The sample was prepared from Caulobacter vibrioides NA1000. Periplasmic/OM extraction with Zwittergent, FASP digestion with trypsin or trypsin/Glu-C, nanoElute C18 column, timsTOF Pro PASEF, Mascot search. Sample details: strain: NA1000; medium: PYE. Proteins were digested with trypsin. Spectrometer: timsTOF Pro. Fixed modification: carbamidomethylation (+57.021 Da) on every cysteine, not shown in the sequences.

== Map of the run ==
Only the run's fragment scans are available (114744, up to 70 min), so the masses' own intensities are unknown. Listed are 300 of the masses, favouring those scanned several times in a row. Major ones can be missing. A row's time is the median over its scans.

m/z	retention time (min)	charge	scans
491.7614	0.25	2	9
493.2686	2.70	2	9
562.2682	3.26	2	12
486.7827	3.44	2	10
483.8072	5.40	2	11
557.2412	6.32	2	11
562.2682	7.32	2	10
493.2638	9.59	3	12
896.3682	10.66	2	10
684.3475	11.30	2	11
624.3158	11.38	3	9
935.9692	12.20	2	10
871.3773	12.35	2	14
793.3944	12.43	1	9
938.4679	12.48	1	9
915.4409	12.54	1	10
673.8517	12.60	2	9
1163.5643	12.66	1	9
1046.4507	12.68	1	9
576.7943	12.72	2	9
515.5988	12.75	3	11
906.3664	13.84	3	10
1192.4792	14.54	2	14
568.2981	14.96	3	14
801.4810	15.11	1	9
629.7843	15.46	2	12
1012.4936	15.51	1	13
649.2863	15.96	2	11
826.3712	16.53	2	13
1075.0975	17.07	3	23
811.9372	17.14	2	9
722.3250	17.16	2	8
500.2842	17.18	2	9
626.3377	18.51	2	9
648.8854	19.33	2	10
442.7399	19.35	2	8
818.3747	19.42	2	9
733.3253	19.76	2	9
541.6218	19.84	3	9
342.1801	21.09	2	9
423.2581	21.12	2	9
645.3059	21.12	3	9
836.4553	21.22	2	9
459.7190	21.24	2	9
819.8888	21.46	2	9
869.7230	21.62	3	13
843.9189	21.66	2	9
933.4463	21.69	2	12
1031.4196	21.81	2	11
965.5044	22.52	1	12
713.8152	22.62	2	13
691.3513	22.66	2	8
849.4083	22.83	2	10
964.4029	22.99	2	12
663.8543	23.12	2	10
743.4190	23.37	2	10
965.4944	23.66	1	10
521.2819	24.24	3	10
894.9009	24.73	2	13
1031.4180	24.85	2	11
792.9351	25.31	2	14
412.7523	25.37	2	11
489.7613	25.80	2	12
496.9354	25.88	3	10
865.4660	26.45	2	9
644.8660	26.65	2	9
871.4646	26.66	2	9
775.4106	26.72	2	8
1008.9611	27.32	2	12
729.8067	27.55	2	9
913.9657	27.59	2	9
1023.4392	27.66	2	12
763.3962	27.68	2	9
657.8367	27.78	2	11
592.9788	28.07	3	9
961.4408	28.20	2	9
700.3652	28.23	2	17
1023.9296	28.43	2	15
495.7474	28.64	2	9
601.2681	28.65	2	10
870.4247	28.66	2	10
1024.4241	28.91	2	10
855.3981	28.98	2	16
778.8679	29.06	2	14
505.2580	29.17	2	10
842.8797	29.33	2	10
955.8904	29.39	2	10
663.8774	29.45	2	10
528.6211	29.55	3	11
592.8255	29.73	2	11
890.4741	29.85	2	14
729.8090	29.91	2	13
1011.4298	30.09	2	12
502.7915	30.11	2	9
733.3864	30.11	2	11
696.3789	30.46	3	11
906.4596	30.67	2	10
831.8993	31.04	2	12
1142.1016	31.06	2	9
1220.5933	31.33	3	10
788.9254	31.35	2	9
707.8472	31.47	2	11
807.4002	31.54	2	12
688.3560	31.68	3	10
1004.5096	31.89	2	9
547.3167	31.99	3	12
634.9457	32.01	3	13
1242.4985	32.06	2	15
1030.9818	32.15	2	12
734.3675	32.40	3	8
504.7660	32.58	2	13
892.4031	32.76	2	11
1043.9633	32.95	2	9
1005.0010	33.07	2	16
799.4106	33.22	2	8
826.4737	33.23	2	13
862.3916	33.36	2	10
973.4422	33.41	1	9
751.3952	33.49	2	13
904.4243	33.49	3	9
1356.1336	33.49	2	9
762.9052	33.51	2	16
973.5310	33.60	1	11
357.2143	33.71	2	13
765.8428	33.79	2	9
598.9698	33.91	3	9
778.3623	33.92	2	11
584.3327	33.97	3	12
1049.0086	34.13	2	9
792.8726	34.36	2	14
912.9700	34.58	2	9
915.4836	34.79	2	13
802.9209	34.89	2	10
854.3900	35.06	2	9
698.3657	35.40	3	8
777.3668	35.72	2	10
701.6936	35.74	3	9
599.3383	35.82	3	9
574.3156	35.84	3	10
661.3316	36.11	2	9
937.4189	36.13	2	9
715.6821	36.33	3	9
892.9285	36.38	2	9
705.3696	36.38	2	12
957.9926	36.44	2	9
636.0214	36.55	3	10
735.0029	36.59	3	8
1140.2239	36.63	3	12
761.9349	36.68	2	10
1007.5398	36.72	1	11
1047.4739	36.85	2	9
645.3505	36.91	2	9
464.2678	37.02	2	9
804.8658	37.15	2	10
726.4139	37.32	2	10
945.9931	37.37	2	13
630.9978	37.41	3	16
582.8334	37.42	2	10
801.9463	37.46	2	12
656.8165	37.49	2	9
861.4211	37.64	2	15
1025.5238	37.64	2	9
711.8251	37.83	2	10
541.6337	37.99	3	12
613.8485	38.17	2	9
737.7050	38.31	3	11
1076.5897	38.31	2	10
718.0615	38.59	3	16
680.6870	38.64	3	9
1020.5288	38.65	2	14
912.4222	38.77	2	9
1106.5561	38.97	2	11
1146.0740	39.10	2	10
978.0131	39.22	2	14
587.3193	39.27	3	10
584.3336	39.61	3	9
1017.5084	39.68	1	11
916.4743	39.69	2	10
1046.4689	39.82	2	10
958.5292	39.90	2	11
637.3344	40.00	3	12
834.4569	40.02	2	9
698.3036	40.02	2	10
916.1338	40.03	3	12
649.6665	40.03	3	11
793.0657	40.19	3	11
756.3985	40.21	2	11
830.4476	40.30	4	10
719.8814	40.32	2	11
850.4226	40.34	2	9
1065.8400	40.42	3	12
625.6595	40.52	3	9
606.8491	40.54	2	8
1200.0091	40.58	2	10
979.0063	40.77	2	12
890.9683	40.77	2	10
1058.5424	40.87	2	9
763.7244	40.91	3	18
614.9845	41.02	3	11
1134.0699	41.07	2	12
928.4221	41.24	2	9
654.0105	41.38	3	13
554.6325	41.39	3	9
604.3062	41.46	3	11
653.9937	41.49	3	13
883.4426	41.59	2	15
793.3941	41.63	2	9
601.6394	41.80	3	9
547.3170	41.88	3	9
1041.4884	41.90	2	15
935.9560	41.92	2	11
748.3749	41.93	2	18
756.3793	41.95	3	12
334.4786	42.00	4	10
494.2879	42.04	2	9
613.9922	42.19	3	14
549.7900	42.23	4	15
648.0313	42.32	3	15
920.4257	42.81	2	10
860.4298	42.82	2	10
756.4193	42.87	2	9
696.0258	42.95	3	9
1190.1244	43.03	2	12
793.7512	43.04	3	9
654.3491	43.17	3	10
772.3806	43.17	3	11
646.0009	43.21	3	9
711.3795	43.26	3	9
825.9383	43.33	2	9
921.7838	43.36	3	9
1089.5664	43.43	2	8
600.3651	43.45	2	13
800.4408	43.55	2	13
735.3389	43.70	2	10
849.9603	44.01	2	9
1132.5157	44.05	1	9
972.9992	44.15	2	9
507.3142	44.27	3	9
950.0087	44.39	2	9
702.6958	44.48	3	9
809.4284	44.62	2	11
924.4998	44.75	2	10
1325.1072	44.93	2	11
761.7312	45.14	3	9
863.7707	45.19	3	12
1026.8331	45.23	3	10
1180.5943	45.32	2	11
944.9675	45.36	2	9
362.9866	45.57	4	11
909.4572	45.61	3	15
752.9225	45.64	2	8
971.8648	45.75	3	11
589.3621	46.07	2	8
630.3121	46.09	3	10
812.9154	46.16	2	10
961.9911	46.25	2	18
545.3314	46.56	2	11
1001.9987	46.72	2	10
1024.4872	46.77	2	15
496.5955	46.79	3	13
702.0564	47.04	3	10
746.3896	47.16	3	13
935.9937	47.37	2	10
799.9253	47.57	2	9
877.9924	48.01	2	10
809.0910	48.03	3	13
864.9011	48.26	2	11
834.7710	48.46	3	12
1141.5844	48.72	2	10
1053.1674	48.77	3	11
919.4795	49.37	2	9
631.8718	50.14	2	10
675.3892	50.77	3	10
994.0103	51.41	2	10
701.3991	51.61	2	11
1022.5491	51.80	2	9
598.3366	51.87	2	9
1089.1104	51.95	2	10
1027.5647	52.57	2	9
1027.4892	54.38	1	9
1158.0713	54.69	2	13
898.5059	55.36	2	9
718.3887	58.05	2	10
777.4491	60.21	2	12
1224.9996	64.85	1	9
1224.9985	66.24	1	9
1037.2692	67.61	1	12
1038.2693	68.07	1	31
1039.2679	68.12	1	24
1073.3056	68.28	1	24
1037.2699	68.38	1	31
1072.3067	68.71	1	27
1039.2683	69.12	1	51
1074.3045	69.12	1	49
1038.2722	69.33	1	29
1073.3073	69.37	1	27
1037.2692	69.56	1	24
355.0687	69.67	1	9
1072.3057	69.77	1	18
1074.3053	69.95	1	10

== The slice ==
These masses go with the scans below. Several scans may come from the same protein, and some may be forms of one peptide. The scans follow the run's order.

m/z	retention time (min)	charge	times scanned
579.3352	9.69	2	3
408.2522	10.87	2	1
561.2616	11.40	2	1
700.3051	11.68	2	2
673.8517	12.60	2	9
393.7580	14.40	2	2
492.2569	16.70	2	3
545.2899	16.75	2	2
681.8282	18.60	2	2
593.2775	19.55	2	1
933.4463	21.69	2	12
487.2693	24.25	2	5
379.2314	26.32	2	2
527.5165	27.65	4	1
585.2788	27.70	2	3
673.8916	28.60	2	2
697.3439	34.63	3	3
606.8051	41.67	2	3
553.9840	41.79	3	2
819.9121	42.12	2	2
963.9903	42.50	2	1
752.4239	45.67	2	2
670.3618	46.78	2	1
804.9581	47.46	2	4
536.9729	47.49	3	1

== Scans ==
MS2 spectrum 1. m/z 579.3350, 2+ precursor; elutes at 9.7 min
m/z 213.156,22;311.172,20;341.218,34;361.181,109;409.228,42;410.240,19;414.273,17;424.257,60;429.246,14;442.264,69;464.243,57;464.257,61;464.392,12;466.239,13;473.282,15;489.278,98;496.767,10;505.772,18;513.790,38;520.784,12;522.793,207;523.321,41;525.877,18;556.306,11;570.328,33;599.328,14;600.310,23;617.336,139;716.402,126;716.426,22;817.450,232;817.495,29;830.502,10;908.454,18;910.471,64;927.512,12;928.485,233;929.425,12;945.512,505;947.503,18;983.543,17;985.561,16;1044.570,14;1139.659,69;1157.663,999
Fragment annotation:
- b2+, 213.156
- b3+, 341.218
- y3+, 361.181
- y7++, 409.228
- a4+, 414.273
- b4-H2O+, 424.257
- b4+, 442.264
- y8-H2O++, 464.257
- y4+, 489.278
- y9-H2O++, 513.790
- y9++, 522.793
- b5-H2O+, 523.321
- prec-H2O++, 570.328
- y5-H2O+, 599.328
- y5-NH3+, 600.310
- y5+, 617.336
- y6+, 716.402
- y7+, 817.450
- y8-H2O+, 927.512
- y8-NH3+, 928.485
- y8+, 945.512
- b9+, 983.543
- y9+, 1044.570
- prec+, 1157.663
Possible sequences:
1. IVQTVQKGER (secure)
Protein: RNA polymerase sigma factor RpoD (rpoD, P52324)

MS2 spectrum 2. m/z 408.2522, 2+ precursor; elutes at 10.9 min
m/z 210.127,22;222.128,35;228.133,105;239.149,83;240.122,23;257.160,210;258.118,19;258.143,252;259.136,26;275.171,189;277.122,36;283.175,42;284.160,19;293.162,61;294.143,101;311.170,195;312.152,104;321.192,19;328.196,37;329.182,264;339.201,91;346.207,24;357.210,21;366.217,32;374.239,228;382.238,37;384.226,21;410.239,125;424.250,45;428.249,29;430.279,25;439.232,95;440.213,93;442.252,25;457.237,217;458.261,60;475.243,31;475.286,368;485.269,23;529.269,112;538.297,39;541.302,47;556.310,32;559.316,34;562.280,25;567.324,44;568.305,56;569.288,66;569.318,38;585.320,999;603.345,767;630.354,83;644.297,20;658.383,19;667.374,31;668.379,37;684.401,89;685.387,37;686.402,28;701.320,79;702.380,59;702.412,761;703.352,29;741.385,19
Relative to scan 1, this peptide measures about 342.17 Da lighter. Shifted by that mass: that scan's y5+ to 275.171 (y2+ here), y6+ to 374.239 (y3+ here), y7+ to 475.286 (y4+ here), y8+ to 603.345 (y5+ here), y9+ to 702.412 (y6+ here).
Fragment annotation:
- VQ internal, 228.133
- y2-H2O+, 257.160
- y2-NH3+, 258.143
- y2+, 275.171
- VQT-H2O internal, 311.170
- VQT internal, 329.182
- y3-NH3+, 357.210
- y3+, 374.239
- b4-H2O+, 424.250
- VQTV internal, 428.249
- QTVQ internal, 457.237
- y4-NH3+, 458.261
- y4+, 475.286
- y5+, 603.345
- y6-H2O+, 684.401
- y6-NH3+, 685.387
- y6+, 702.412
Possible sequences:
1. IVQTVQK (secure)
Protein: RNA polymerase sigma factor RpoD (rpoD, P52324)

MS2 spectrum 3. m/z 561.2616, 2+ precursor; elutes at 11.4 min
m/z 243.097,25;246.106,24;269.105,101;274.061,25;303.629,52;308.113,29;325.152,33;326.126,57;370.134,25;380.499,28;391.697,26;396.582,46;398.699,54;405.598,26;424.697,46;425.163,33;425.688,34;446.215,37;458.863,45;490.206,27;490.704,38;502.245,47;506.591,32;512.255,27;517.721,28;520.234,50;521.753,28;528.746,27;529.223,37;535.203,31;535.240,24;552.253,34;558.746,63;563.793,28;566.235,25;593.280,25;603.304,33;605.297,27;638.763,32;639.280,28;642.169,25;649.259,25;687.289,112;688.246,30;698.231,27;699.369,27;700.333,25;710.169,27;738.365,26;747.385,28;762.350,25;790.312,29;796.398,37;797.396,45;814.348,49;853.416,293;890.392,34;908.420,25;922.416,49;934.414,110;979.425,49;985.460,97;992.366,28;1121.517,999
Fragment annotation:
- b2+, 269.105
- b3-H2O+, 308.113
- b3+, 326.126
- y8++, 398.699
- b5+, 520.234
- prec-H2O++, 552.253
- y8+, 796.398
- y9+, 853.416
- b9+, 890.392
- prec+, 1121.517
Possible sequences:
1. HMGPPPGTDGR (probable)
Protein: Single domain receiver protein CleA (cleA, A0A0H3C5X2)

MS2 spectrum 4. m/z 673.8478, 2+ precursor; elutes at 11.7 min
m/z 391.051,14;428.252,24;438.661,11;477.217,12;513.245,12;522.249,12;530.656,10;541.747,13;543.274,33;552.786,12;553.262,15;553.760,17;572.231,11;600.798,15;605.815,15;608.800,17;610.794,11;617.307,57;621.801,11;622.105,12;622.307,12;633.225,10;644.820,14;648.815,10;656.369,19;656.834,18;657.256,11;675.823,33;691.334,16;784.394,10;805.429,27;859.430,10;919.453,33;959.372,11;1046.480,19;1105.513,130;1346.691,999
Fragment annotation:
- b4+, 428.252
- b5+, 543.274
- y10++, 553.262
- y10++ iso1, 553.760
- b11++, 600.798
- y11-NH3++, 608.800
- y11++, 617.307
- b6+, 656.369
- y6+, 691.334
- y8+, 919.453
- y10+, 1105.513
- prec+, 1346.691
Possible sequences:
1. LKGEDLSDADRK (secure)
Protein: RNA polymerase sigma factor RpoD (rpoD, P52324)

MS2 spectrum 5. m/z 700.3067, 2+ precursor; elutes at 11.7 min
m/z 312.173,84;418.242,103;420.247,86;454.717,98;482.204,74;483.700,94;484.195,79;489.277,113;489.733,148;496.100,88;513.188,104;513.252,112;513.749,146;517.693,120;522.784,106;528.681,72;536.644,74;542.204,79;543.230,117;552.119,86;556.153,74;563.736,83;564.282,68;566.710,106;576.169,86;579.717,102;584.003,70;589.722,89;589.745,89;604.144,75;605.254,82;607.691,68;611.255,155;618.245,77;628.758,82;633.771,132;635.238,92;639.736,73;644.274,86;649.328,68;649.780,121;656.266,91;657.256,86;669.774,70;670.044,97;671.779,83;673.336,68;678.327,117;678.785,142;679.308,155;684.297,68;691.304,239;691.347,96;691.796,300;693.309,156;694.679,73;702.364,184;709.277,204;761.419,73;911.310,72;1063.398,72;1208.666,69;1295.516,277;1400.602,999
Fragment annotation:
- y3+, 418.242
- y4+, 489.277
- y9-H2O++, 542.204
- y10++, 579.717
- b11-H2O++, 618.245
- y6-H2O+, 673.336
- prec-H2O++, 691.304
- y6+, 691.347
- prec-NH3++, 691.796
- b6+, 709.277
Possible sequences:
1. LKGEDLSDADRK plus an iron(III) ion in place of three protons (+52.911 Da), site not determined (outside chance)
Protein: RNA polymerase sigma factor RpoD (rpoD, P52324), if the peptide is right

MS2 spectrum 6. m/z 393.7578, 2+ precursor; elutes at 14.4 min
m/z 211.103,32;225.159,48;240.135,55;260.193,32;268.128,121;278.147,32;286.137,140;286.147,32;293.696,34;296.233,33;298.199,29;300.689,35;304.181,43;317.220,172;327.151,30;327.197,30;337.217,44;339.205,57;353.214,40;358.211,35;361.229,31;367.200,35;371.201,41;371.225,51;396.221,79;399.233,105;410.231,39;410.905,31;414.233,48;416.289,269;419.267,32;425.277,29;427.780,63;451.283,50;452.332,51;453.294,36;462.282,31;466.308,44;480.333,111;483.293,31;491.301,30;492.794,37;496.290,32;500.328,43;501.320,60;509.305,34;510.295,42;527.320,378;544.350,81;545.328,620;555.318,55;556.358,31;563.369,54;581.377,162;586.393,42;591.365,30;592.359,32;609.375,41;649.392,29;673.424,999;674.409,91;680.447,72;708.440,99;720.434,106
Fragment annotation:
- b2-NH3+, 225.159
- y2+, 260.193
- y3+, 317.220
- y6++, 337.217
- b3-H2O+, 353.214
- b3+, 371.225
- KEVG internal, 414.233
- y4+, 416.289
- b5-H2O+, 509.305
- b5-NH3+, 510.295
- b5+, 527.320
- y5+, 545.328
- y6+, 673.424
Possible sequences:
1. LKEVGLK (secure)
Protein: 4-hydroxy-3-methylbut-2-enyl diphosphate reductase (ispH, Q9A345)

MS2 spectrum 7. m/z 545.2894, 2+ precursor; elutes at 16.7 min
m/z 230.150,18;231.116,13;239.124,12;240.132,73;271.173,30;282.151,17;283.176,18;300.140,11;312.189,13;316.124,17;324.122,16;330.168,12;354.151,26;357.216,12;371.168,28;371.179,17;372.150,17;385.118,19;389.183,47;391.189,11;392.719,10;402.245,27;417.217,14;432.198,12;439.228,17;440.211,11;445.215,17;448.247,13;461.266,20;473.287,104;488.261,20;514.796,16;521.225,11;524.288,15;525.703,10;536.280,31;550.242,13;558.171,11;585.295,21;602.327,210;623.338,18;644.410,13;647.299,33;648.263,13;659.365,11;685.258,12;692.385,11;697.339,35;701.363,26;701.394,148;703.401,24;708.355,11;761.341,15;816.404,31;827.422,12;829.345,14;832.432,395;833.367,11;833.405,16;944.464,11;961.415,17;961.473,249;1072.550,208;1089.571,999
Fragment annotation:
- a2+, 230.150
- MV internal, 231.116
- b2-H2O+, 240.132
- y2-NH3+, 271.173
- b3-H2O+, 371.179
- b3+, 389.183
- y3+, 402.245
- y4+, 473.287
- b4+, 488.261
- prec-H2O++, 536.280
- y5-NH3+, 585.295
- y5+, 602.327
- y6+, 701.394
- y7+, 832.432
- y8-NH3+, 944.464
- y8+, 961.473
- prec+, 1089.571
Possible sequences:
1. KEMVEANLR (secure)
Protein: RNA polymerase sigma factor RpoD (rpoD, P52324)

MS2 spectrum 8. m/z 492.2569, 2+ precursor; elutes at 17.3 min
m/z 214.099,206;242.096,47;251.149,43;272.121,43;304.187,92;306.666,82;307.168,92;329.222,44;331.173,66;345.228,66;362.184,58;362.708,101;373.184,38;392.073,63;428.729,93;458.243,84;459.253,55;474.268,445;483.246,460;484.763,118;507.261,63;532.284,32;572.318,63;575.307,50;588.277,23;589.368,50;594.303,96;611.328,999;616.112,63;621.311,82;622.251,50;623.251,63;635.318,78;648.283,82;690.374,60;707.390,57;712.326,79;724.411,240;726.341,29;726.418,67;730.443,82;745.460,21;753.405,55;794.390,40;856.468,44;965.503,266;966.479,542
Fragment annotation:
- b2-H2O+, 242.096
- LH internal, 251.149
- y3+, 345.228
- y6++, 362.708
- y4+, 474.268
- prec-H2O++, 483.246
- y5-NH3+, 594.303
- y5+, 611.328
- y6-NH3+, 707.390
- y6+, 724.411
Possible sequences:
1. QMLHEIGR (secure)
Protein: RNA polymerase sigma factor RpoD (rpoD, P52324)

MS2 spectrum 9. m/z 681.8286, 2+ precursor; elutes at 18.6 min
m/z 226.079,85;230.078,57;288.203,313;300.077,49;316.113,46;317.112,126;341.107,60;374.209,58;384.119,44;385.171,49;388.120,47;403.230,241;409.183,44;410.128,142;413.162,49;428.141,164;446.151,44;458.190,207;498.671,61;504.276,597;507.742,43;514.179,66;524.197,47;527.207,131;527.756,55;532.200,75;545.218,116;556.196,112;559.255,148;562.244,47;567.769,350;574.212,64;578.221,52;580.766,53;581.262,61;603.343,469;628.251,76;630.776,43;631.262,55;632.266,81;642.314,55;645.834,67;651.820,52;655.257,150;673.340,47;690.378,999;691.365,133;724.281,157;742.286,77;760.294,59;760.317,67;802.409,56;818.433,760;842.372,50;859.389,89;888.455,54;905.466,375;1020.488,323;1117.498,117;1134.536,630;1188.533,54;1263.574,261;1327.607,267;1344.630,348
Fragment annotation:
- ND internal, 230.078
- y2+, 288.203
- y3+, 403.230
- ENDS internal, 446.151
- b4+, 458.190
- y4+, 504.276
- b5-H2O+, 527.207
- b5+, 545.218
- y10-NH3++, 559.255
- y10++, 567.769
- y5+, 603.343
- y6+, 690.378
- b7+, 760.317
- y7+, 818.433
- y8+, 905.466
- y9+, 1020.488
- y10-NH3+, 1117.498
- y10+, 1134.536
- b11+, 1188.533
- y11+, 1263.574
Possible sequences:
1. VENDSQSVTDIR (secure)
Protein: RNA polymerase sigma factor RpoD (rpoD, P52324)

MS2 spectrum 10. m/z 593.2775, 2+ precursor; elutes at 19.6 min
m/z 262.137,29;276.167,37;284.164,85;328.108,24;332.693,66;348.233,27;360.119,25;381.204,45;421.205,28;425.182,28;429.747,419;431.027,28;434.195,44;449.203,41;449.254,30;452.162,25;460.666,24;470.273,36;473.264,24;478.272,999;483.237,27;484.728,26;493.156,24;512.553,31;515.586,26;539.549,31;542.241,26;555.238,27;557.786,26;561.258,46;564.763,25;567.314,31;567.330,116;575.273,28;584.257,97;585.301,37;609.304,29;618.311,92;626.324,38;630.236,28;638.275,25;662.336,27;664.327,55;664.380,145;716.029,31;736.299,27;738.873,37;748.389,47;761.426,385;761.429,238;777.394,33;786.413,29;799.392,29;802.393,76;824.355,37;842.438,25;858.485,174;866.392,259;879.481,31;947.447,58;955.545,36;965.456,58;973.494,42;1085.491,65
Fragment annotation:
- b4+, 421.205
- y7-NH3++, 425.182
- y8++, 483.237
- y9++, 564.763
- y5+, 618.311
- y7-CH4SO+, 802.393
- y7+, 866.392
- y8-H2O+, 947.447
- y8+, 965.456
Possible sequences:
1. GYVTM[Oxidation]DELNK (probable)
Protein: RNA polymerase sigma factor RpoD (rpoD, P52324)

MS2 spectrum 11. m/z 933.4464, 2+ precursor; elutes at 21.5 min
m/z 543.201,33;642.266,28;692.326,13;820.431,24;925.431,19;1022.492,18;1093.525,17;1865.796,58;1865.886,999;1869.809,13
Fragment annotation:
- b5-H2O+, 543.201
- b6-H2O+, 642.266
- y6+, 692.326
- y7+, 820.431
- y9+, 1022.492
- y10+, 1093.525
- prec+, 1865.886
Possible sequences:
1. DENTTVIASDKPAAYDR (probable)
Protein: RNA polymerase sigma factor RpoD (rpoD, P52324)

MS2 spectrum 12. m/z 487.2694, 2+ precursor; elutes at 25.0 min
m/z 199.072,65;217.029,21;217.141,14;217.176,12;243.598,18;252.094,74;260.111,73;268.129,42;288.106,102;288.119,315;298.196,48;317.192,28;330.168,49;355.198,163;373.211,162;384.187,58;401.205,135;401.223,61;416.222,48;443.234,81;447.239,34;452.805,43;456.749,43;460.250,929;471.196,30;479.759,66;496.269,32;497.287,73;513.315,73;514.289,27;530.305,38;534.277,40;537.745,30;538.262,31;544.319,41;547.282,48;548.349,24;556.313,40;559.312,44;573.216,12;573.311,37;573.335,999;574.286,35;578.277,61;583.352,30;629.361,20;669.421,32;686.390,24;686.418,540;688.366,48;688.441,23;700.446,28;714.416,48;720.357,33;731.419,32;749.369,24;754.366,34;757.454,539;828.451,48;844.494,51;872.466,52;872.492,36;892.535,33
Fragment annotation:
- b2-H2O+, 199.072
- b3+, 288.119
- a4+, 373.211
- b4+, 401.205
- y4+, 460.250
- b5+, 514.289
- y5-NH3+, 556.313
- y5+, 573.335
- y6+, 686.418
- y7+, 757.454
- y8+, 872.492
Possible sequences:
1. TDALLPSTR (secure)
Protein: Single domain receiver protein CleA (cleA, A0A0H3C5X2)

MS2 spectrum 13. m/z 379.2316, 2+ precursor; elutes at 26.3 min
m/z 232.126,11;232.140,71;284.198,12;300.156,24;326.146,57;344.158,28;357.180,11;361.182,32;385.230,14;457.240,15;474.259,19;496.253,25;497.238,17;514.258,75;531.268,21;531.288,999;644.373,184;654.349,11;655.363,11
Fragment annotation:
- y2+, 232.140
- b3+, 284.198
- GLE internal, 300.156
- y3-NH3+, 344.158
- y3+, 361.182
- y4-NH3+, 457.240
- y5-NH3+, 514.258
- y5+, 531.288
- y6+, 644.373
Possible sequences:
1. LIGLEGR (secure)
Protein: RNA polymerase sigma factor RpoD (rpoD, P52324)

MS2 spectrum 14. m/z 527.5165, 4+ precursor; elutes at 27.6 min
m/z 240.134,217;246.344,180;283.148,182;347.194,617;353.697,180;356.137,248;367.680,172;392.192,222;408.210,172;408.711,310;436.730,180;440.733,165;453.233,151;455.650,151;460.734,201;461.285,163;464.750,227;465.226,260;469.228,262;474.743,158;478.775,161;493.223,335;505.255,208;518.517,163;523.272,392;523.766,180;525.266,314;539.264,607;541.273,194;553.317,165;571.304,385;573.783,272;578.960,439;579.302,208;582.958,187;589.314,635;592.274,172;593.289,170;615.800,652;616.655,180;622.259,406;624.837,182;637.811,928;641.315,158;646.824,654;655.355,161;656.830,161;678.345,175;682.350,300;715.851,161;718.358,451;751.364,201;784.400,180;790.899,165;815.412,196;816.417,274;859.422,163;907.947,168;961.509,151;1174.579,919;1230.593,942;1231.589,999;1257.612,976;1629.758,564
Fragment annotation:
- y3+, 347.194
- b6-H2O++, 367.680
- y7++, 408.210
- PEEL internal, 469.228
- b8-NH3++, 474.743
- b4-NH3+, 493.223
- b9-NH3++, 539.264
- y5-H2O+, 571.304
- y15+++, 578.960
- y5+, 589.314
- y16+++, 616.655
- b5-NH3+, 622.259
- b11-H2O++, 637.811
- y11-NH3++, 641.315
- b11++, 646.824
- y12++, 678.345
- y6+, 718.358
- b13-NH3++, 751.364
- y14-NH3++, 790.899
- y7+, 815.412
- y15-NH3++, 859.422
- b16-NH3++, 907.947
- b10-NH3+, 1174.579
- b14-H2O+, 1629.758
Possible sequences:
1. QMLHEIGREPTPEELAEK (probable)
Protein: RNA polymerase sigma factor RpoD (rpoD, P52324)

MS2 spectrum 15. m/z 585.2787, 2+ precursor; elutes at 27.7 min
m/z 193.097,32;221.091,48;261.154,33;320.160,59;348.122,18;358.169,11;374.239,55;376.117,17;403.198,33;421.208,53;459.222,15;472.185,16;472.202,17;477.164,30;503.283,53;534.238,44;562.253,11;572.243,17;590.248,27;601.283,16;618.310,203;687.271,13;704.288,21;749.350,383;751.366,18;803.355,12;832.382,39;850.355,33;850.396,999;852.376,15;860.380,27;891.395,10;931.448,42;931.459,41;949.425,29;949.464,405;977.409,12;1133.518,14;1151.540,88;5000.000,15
Compared with scan 10, this peptide measures about 16.00 Da lighter. Recurring here: that scan's b4+ and y5+. Moved by the same mass: scan 10's y7+ to 850.396, y8+ to 949.464.
Fragment annotation:
- a2+, 193.097
- b2+, 221.091
- y2+, 261.154
- b3+, 320.160
- TMD internal, 348.122
- y3+, 374.239
- MDE internal, 376.117
- b4-H2O+, 403.198
- b4+, 421.208
- DELN internal, 472.202
- TMDE internal, 477.164
- y4+, 503.283
- b5-H2O+, 534.238
- y5-NH3+, 601.283
- y5+, 618.310
- y6+, 749.350
- y7-H2O+, 832.382
- y7+, 850.396
- b8-H2O+, 891.395
- y8-H2O+, 931.459
- y8+, 949.464
Possible sequences:
1. GYVTMDELNK (secure)
Protein: RNA polymerase sigma factor RpoD (rpoD, P52324)

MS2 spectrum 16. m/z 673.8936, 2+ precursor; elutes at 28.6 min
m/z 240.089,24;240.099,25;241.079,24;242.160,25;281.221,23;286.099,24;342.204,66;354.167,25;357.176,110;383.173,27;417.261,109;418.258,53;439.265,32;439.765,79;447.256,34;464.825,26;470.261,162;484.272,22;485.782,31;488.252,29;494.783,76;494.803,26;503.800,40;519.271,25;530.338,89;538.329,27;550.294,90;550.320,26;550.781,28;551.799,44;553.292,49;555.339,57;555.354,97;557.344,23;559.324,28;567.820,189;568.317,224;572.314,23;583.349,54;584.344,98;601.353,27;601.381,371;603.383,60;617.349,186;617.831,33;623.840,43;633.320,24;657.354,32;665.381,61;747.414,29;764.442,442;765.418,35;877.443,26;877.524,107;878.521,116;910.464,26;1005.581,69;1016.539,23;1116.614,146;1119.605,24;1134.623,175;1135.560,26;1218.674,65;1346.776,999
Fragment annotation:
- b3+, 342.204
- VEQ internal, 357.176
- y3+, 417.261
- y7++, 439.265
- b4+, 470.261
- y8-NH3++, 494.783
- y4+, 530.338
- a5+, 555.354
- y9++, 567.820
- y9++ iso1, 568.317
- b5+, 583.349
- y5-NH3+, 584.344
- y5+, 601.381
- y10++, 617.349
- prec-NH3++, 665.381
- y6-NH3+, 747.414
- y6+, 764.442
- y7+, 877.524
- y7+ iso1, 878.521
- y8+, 1005.581
- y9-H2O+, 1116.614
- y9+, 1134.623
- prec+, 1346.776
Possible sequences:
1. LVEQLYAINKR (secure)
Protein: RNA polymerase sigma factor RpoD (rpoD, P52324)

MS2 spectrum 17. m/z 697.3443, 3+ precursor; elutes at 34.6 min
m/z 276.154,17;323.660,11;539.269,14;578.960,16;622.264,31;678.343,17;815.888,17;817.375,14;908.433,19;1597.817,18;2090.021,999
Fragment annotation:
- y2+, 276.154
- b9++, 539.269
- y15+++, 578.960
- b5+, 622.264
- y12++, 678.343
- b14++, 815.888
- y14+, 1597.817
- prec+, 2090.021
Possible sequences:
1. [Gln->pyro-Glu]-QMLHEIGREPTPEELAEK (probable)
Protein: RNA polymerase sigma factor RpoD (rpoD, P52324)

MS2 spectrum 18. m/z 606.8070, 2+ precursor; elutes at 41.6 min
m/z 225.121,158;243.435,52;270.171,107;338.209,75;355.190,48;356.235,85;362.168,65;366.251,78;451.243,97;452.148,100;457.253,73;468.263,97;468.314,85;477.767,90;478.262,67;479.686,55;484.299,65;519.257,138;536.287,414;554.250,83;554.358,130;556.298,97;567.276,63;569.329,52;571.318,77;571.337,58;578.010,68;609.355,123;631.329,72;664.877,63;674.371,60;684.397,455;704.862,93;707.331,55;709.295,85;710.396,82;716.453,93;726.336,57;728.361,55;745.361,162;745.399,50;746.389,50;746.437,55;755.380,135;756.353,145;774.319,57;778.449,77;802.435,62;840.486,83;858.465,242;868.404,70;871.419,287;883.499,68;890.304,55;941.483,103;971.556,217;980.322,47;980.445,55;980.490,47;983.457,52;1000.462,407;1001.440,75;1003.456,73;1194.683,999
Fragment annotation:
- y4-NH3+, 519.257
- y4+, 536.287
- y6-NH3+, 707.331
- y7+, 871.419
- y8+, 1000.462
Possible sequences:
1. VLEFGMFNQK (probable)
Protein: Dioxygenase (CCNA_00815, A0A0H3C6L9)

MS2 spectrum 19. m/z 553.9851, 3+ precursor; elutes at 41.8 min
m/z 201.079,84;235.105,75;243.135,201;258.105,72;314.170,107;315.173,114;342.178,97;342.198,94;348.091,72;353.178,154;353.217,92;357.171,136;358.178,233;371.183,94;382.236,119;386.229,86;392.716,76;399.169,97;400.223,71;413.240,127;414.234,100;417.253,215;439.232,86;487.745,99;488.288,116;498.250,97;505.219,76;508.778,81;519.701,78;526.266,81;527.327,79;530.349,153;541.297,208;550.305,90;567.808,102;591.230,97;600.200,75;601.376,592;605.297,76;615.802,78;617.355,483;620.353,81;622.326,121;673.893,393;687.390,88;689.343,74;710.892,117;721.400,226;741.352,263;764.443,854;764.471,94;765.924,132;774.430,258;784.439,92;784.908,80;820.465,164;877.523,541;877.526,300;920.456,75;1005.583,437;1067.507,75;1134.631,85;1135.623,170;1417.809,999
Against scan 16, the neutral mass is about 313.16 Da heavier. Shared peaks include scan 16's y4+, y5+, y6+, y7+, y8+, y9+, y9++ and y10++.
Fragment annotation:
- b2+, 243.135
- b3+, 314.170
- y3-NH3+, 400.223
- EALV internal, 413.240
- y3+, 417.253
- y4+, 530.349
- y9++, 567.808
- y5+, 601.376
- y10++, 617.355
- y11++, 673.893
- y6+, 764.443
- y7+, 877.526
- y8+, 1005.583
- y9+, 1134.631
- y12+, 1417.809
Possible sequences:
1. IEALVEQLYAINKR (secure)
Protein: RNA polymerase sigma factor RpoD (rpoD, P52324)

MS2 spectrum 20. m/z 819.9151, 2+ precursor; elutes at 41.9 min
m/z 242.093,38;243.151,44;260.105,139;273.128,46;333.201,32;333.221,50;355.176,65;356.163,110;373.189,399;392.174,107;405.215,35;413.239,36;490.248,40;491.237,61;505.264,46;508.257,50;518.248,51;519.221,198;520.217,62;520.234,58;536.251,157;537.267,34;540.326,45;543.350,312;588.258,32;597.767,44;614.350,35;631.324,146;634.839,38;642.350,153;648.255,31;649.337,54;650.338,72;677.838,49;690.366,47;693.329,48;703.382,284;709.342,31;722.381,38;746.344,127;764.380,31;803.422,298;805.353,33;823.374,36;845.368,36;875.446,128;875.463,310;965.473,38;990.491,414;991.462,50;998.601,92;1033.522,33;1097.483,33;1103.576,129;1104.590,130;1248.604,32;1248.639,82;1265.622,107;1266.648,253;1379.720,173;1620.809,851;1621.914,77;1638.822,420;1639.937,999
Fragment annotation:
- b2-H2O+, 242.093
- b2+, 260.105
- b3-H2O+, 355.176
- b3-NH3+, 356.163
- b3+, 373.189
- IYLD internal, 505.264
- a4+, 508.257
- b4-H2O+, 518.248
- b4-NH3+, 519.221
- b4+, 536.251
- y5+, 543.350
- b5-H2O+, 631.324
- b5+, 649.337
- y12++, 690.366
- y6+, 703.382
- y8+, 875.463
- y9+, 990.491
- y10+, 1103.576
- y11-H2O+, 1248.639
- y11+, 1266.648
- y12+, 1379.720
- prec+, 1638.822
Possible sequences:
1. QMIYLDATCPLVSK (secure)
Protein: 4-hydroxy-3-methylbut-2-enyl diphosphate reductase (ispH, Q9A345)

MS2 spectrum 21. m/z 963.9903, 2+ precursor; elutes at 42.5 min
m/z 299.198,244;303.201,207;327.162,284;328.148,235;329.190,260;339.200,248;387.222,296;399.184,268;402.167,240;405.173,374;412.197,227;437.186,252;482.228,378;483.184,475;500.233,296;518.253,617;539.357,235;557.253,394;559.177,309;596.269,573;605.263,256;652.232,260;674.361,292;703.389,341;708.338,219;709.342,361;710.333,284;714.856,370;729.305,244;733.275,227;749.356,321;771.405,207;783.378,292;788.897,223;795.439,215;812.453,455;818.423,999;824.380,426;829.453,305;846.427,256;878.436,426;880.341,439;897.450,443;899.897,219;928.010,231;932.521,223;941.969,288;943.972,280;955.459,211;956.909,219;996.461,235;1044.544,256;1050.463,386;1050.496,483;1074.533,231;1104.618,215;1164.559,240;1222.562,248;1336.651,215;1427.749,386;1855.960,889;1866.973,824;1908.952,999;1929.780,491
Fragment annotation:
- y3+, 303.201
- PET internal, 328.148
- b4+, 399.184
- b5-H2O+, 482.228
- b5+, 500.233
- b6+, 557.253
- b7-H2O+, 596.269
- y7+, 703.389
- b8+, 729.305
- y8+, 818.423
- prec-NH3++, 955.459
- b11+, 996.461
- y15+, 1427.749
- y19+, 1855.960
Possible sequences:
1. APETTGGDGPLLDLTDAGVK (probable)
Protein: RNA polymerase sigma factor RpoD (rpoD, P52324)

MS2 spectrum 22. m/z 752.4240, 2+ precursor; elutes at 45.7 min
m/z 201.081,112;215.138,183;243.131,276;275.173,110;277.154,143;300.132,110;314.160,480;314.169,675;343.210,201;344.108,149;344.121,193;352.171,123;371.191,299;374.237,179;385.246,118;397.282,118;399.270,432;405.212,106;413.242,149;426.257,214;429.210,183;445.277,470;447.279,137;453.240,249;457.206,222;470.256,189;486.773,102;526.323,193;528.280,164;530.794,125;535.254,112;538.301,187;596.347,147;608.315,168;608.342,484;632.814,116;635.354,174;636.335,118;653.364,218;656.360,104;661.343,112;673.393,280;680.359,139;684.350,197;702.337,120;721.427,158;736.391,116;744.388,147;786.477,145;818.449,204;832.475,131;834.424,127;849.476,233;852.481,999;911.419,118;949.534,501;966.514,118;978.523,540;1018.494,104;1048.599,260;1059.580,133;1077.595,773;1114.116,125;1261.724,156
Against scan 19, this peptide measures about 156.10 Da lighter. Recurring here: scan 19's b2+ and b3+. Shifted by that mass: scan 19's y5+ to 445.277 (y4+ here), y6+ to 608.342 (y5+ here), y7+ to 721.427 (y6+ here), y8+ to 849.476 (y7+ here), y9+ to 978.523 (y8+ here).
Fragment annotation:
- a2+, 215.138
- b2+, 243.131
- b3+, 314.169
- EQL internal, 371.191
- y3+, 374.237
- QLY internal, 405.212
- EALV internal, 413.242
- y4+, 445.277
- b5+, 526.323
- y9-NH3++, 530.794
- y5+, 608.342
- y6+, 721.427
- y7+, 849.476
- y8+, 978.523
- b9+, 1059.580
- y9+, 1077.595
- y11+, 1261.724
Possible sequences:
1. IEALVEQLYAINK (secure)
Protein: RNA polymerase sigma factor RpoD (rpoD, P52324)
Probably mixed in: NDNIVYIGDLIQK, charge 2, m/z 752.90; its peaks: y2+ 275.173, b3+ 344.121, b4+ 457.206, y7+ 786.477, y8+ 949.534, y9+ 1048.599

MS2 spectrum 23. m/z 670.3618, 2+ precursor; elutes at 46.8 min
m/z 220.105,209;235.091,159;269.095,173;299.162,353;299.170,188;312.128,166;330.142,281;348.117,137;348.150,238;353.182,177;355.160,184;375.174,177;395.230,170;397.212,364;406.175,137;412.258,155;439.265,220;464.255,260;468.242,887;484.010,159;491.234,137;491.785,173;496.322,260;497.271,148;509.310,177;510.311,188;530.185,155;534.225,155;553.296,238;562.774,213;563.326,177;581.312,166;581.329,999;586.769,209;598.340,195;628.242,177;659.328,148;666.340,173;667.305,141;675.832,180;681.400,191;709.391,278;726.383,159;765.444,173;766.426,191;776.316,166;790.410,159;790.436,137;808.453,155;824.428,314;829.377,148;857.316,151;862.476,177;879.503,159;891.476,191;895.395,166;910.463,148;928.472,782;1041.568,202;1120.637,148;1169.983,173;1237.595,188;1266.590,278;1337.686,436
Fragment annotation:
- b3+, 299.170
- y3-H2O+, 330.142
- y3+, 348.150
- b4-NH3+, 395.230
- PIDA internal, 397.212
- b4+, 412.258
- PIDAA internal, 468.242
- b5+, 509.310
- PIDAAI internal, 581.329
- b8-H2O+, 790.436
- b8+, 808.453
- b9-NH3+, 862.476
- b9+, 879.503
- y9-H2O+, 910.463
- y9+, 928.472
- y10+, 1041.568
- b11+, 1120.637
Possible sequences:
1. NAILPIDAAIQSN (secure)
Protein: RNA polymerase sigma factor RpoD (rpoD, P52324)

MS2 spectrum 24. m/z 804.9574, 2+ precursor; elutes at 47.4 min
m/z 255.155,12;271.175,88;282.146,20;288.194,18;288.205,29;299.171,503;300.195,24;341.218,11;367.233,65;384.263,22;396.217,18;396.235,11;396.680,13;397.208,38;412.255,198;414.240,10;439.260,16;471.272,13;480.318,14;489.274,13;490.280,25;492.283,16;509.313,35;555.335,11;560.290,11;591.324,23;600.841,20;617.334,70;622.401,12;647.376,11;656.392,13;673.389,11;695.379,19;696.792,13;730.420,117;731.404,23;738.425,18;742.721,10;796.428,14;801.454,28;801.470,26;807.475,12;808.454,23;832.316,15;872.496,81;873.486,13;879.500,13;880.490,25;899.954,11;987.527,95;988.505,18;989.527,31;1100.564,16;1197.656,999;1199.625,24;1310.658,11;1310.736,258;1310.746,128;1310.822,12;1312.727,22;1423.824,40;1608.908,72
Compared with scan 23, this peptide measures about 269.19 Da heavier. Shared peaks include that scan's b3+, b4+, b5+, b8+ and b9+. Moved by the same mass: scan 23's y3+ to 617.334 (y5+ here), y9+ to 1197.656 (y11+ here), y10+ to 1310.746 (y12+ here).
Fragment annotation:
- a3+, 271.175
- b3-NH3+, 282.146
- y2+, 288.205
- b3+, 299.171
- a4+, 384.263
- PIDA internal, 397.208
- b4+, 412.255
- y4-H2O+, 471.272
- y4+, 489.274
- b5-NH3+, 492.283
- b5+, 509.313
- y5+, 617.334
- b6+, 622.401
- y6+, 730.420
- prec-NH3++, 796.428
- y7+, 801.454
- b8+, 808.454
- y8+, 872.496
- b9+, 879.500
- y9+, 987.527
- y11+, 1197.656
- y12+, 1310.746
- y13+, 1423.824
- prec+, 1608.908
Possible sequences:
1. NAILPIDAAIQSNLR (secure)
Protein: RNA polymerase sigma factor RpoD (rpoD, P52324)

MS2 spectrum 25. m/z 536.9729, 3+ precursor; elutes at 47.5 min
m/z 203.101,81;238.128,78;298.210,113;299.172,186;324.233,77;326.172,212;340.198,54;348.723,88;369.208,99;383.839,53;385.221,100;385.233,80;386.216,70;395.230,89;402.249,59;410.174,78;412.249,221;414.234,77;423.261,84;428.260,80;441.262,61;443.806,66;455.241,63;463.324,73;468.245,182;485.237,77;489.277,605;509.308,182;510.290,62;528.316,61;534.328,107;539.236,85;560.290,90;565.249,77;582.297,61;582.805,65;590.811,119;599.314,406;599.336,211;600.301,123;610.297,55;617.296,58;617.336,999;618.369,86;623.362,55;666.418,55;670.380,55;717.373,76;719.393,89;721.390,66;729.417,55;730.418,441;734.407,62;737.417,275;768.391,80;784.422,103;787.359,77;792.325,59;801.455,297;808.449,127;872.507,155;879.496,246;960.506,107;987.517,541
Same neutral mass as scan 24, at another charge and at about the same time. Shared peaks include that scan's b8+, b9+, y4+, y5+, y6+, y7+, y8+ and y9+.
Fragment annotation:
- AIL internal, 298.210
- b3+, 299.172
- PID internal, 326.172
- y3-NH3+, 385.221
- b4-NH3+, 395.230
- y3+, 402.249
- b4+, 412.249
- PIDAA internal, 468.245
- y4+, 489.277
- b5+, 509.308
- y11-NH3++, 590.811
- y11++, 599.336
- y5-NH3+, 600.301
- y5+, 617.336
- y6+, 730.418
- b7+, 737.417
- y7-NH3+, 784.422
- y7+, 801.455
- b8+, 808.449
- y8+, 872.507
- b9+, 879.496
- y9+, 987.517
Possible sequences:
1. NAILPIDAAIQSNLR (secure)
Protein: RNA polymerase sigma factor RpoD (rpoD, P52324)

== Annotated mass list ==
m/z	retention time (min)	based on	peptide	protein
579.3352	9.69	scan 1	IVQTVQKGER	rpoD
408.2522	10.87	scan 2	IVQTVQK	rpoD
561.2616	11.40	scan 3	HMGPPPGTDGR	cleA
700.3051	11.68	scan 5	LKGEDLSDADRK, carrying an iron(III) ion in place of three protons (+52.911 Da) at an undetermined site (only a guess)	rpoD, if the peptide is right
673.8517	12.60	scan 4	LKGEDLSDADRK	rpoD
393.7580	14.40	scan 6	LKEVGLK	ispH
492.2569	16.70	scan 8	QMLHEIGR	rpoD
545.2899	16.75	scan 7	KEMVEANLR	rpoD
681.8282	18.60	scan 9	VENDSQSVTDIR	rpoD
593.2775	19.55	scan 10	GYVTM[Oxidation]DELNK	rpoD
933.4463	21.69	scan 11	DENTTVIASDKPAAYDR	rpoD
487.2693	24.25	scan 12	TDALLPSTR	cleA
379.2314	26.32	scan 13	LIGLEGR	rpoD
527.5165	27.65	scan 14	QMLHEIGREPTPEELAEK	rpoD
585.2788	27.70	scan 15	GYVTMDELNK	rpoD
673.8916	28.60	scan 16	LVEQLYAINKR	rpoD
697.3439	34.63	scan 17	[Gln->pyro-Glu]-QMLHEIGREPTPEELAEK	rpoD
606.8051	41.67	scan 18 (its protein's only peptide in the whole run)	VLEFGMFNQK	Dioxygenase (A0A0H3C6L9) (rests on one peptide)
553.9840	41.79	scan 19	IEALVEQLYAINKR	rpoD
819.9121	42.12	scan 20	QMIYLDATCPLVSK	ispH
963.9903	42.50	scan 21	APETTGGDGPLLDLTDAGVK	rpoD
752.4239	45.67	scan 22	IEALVEQLYAINK	rpoD
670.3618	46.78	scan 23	NAILPIDAAIQSN	rpoD
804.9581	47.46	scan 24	NAILPIDAAIQSNLR	rpoD
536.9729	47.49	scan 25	NAILPIDAAIQSNLR	rpoD

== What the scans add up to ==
- Scans 1, 2, 4, 7, 8, 9, 10, 11, 13, 14, 15, 16, 17, 19, 21, 22, 23, 24 and 25: 16 peptides of RNA polymerase sigma factor RpoD (rpoD, P52324). These scans cover residues 11-30, 40-49, 94-110, 272-283, 306-326, 369-380, 400-409, 416-424, 508-525 and 566-580 of its 652 residues. Scan 5 may belong here too.
- Scans 3 and 12: 2 peptides of Single domain receiver protein CleA (cleA, A0A0H3C5X2). These scans cover residues 2-10 and 157-167 of its 200 residues.
- Scans 6 and 20: 2 peptides of 4-hydroxy-3-methylbut-2-enyl diphosphate reductase (ispH, Q9A345). These scans cover residues 98-111 and 239-245 of its 319 residues.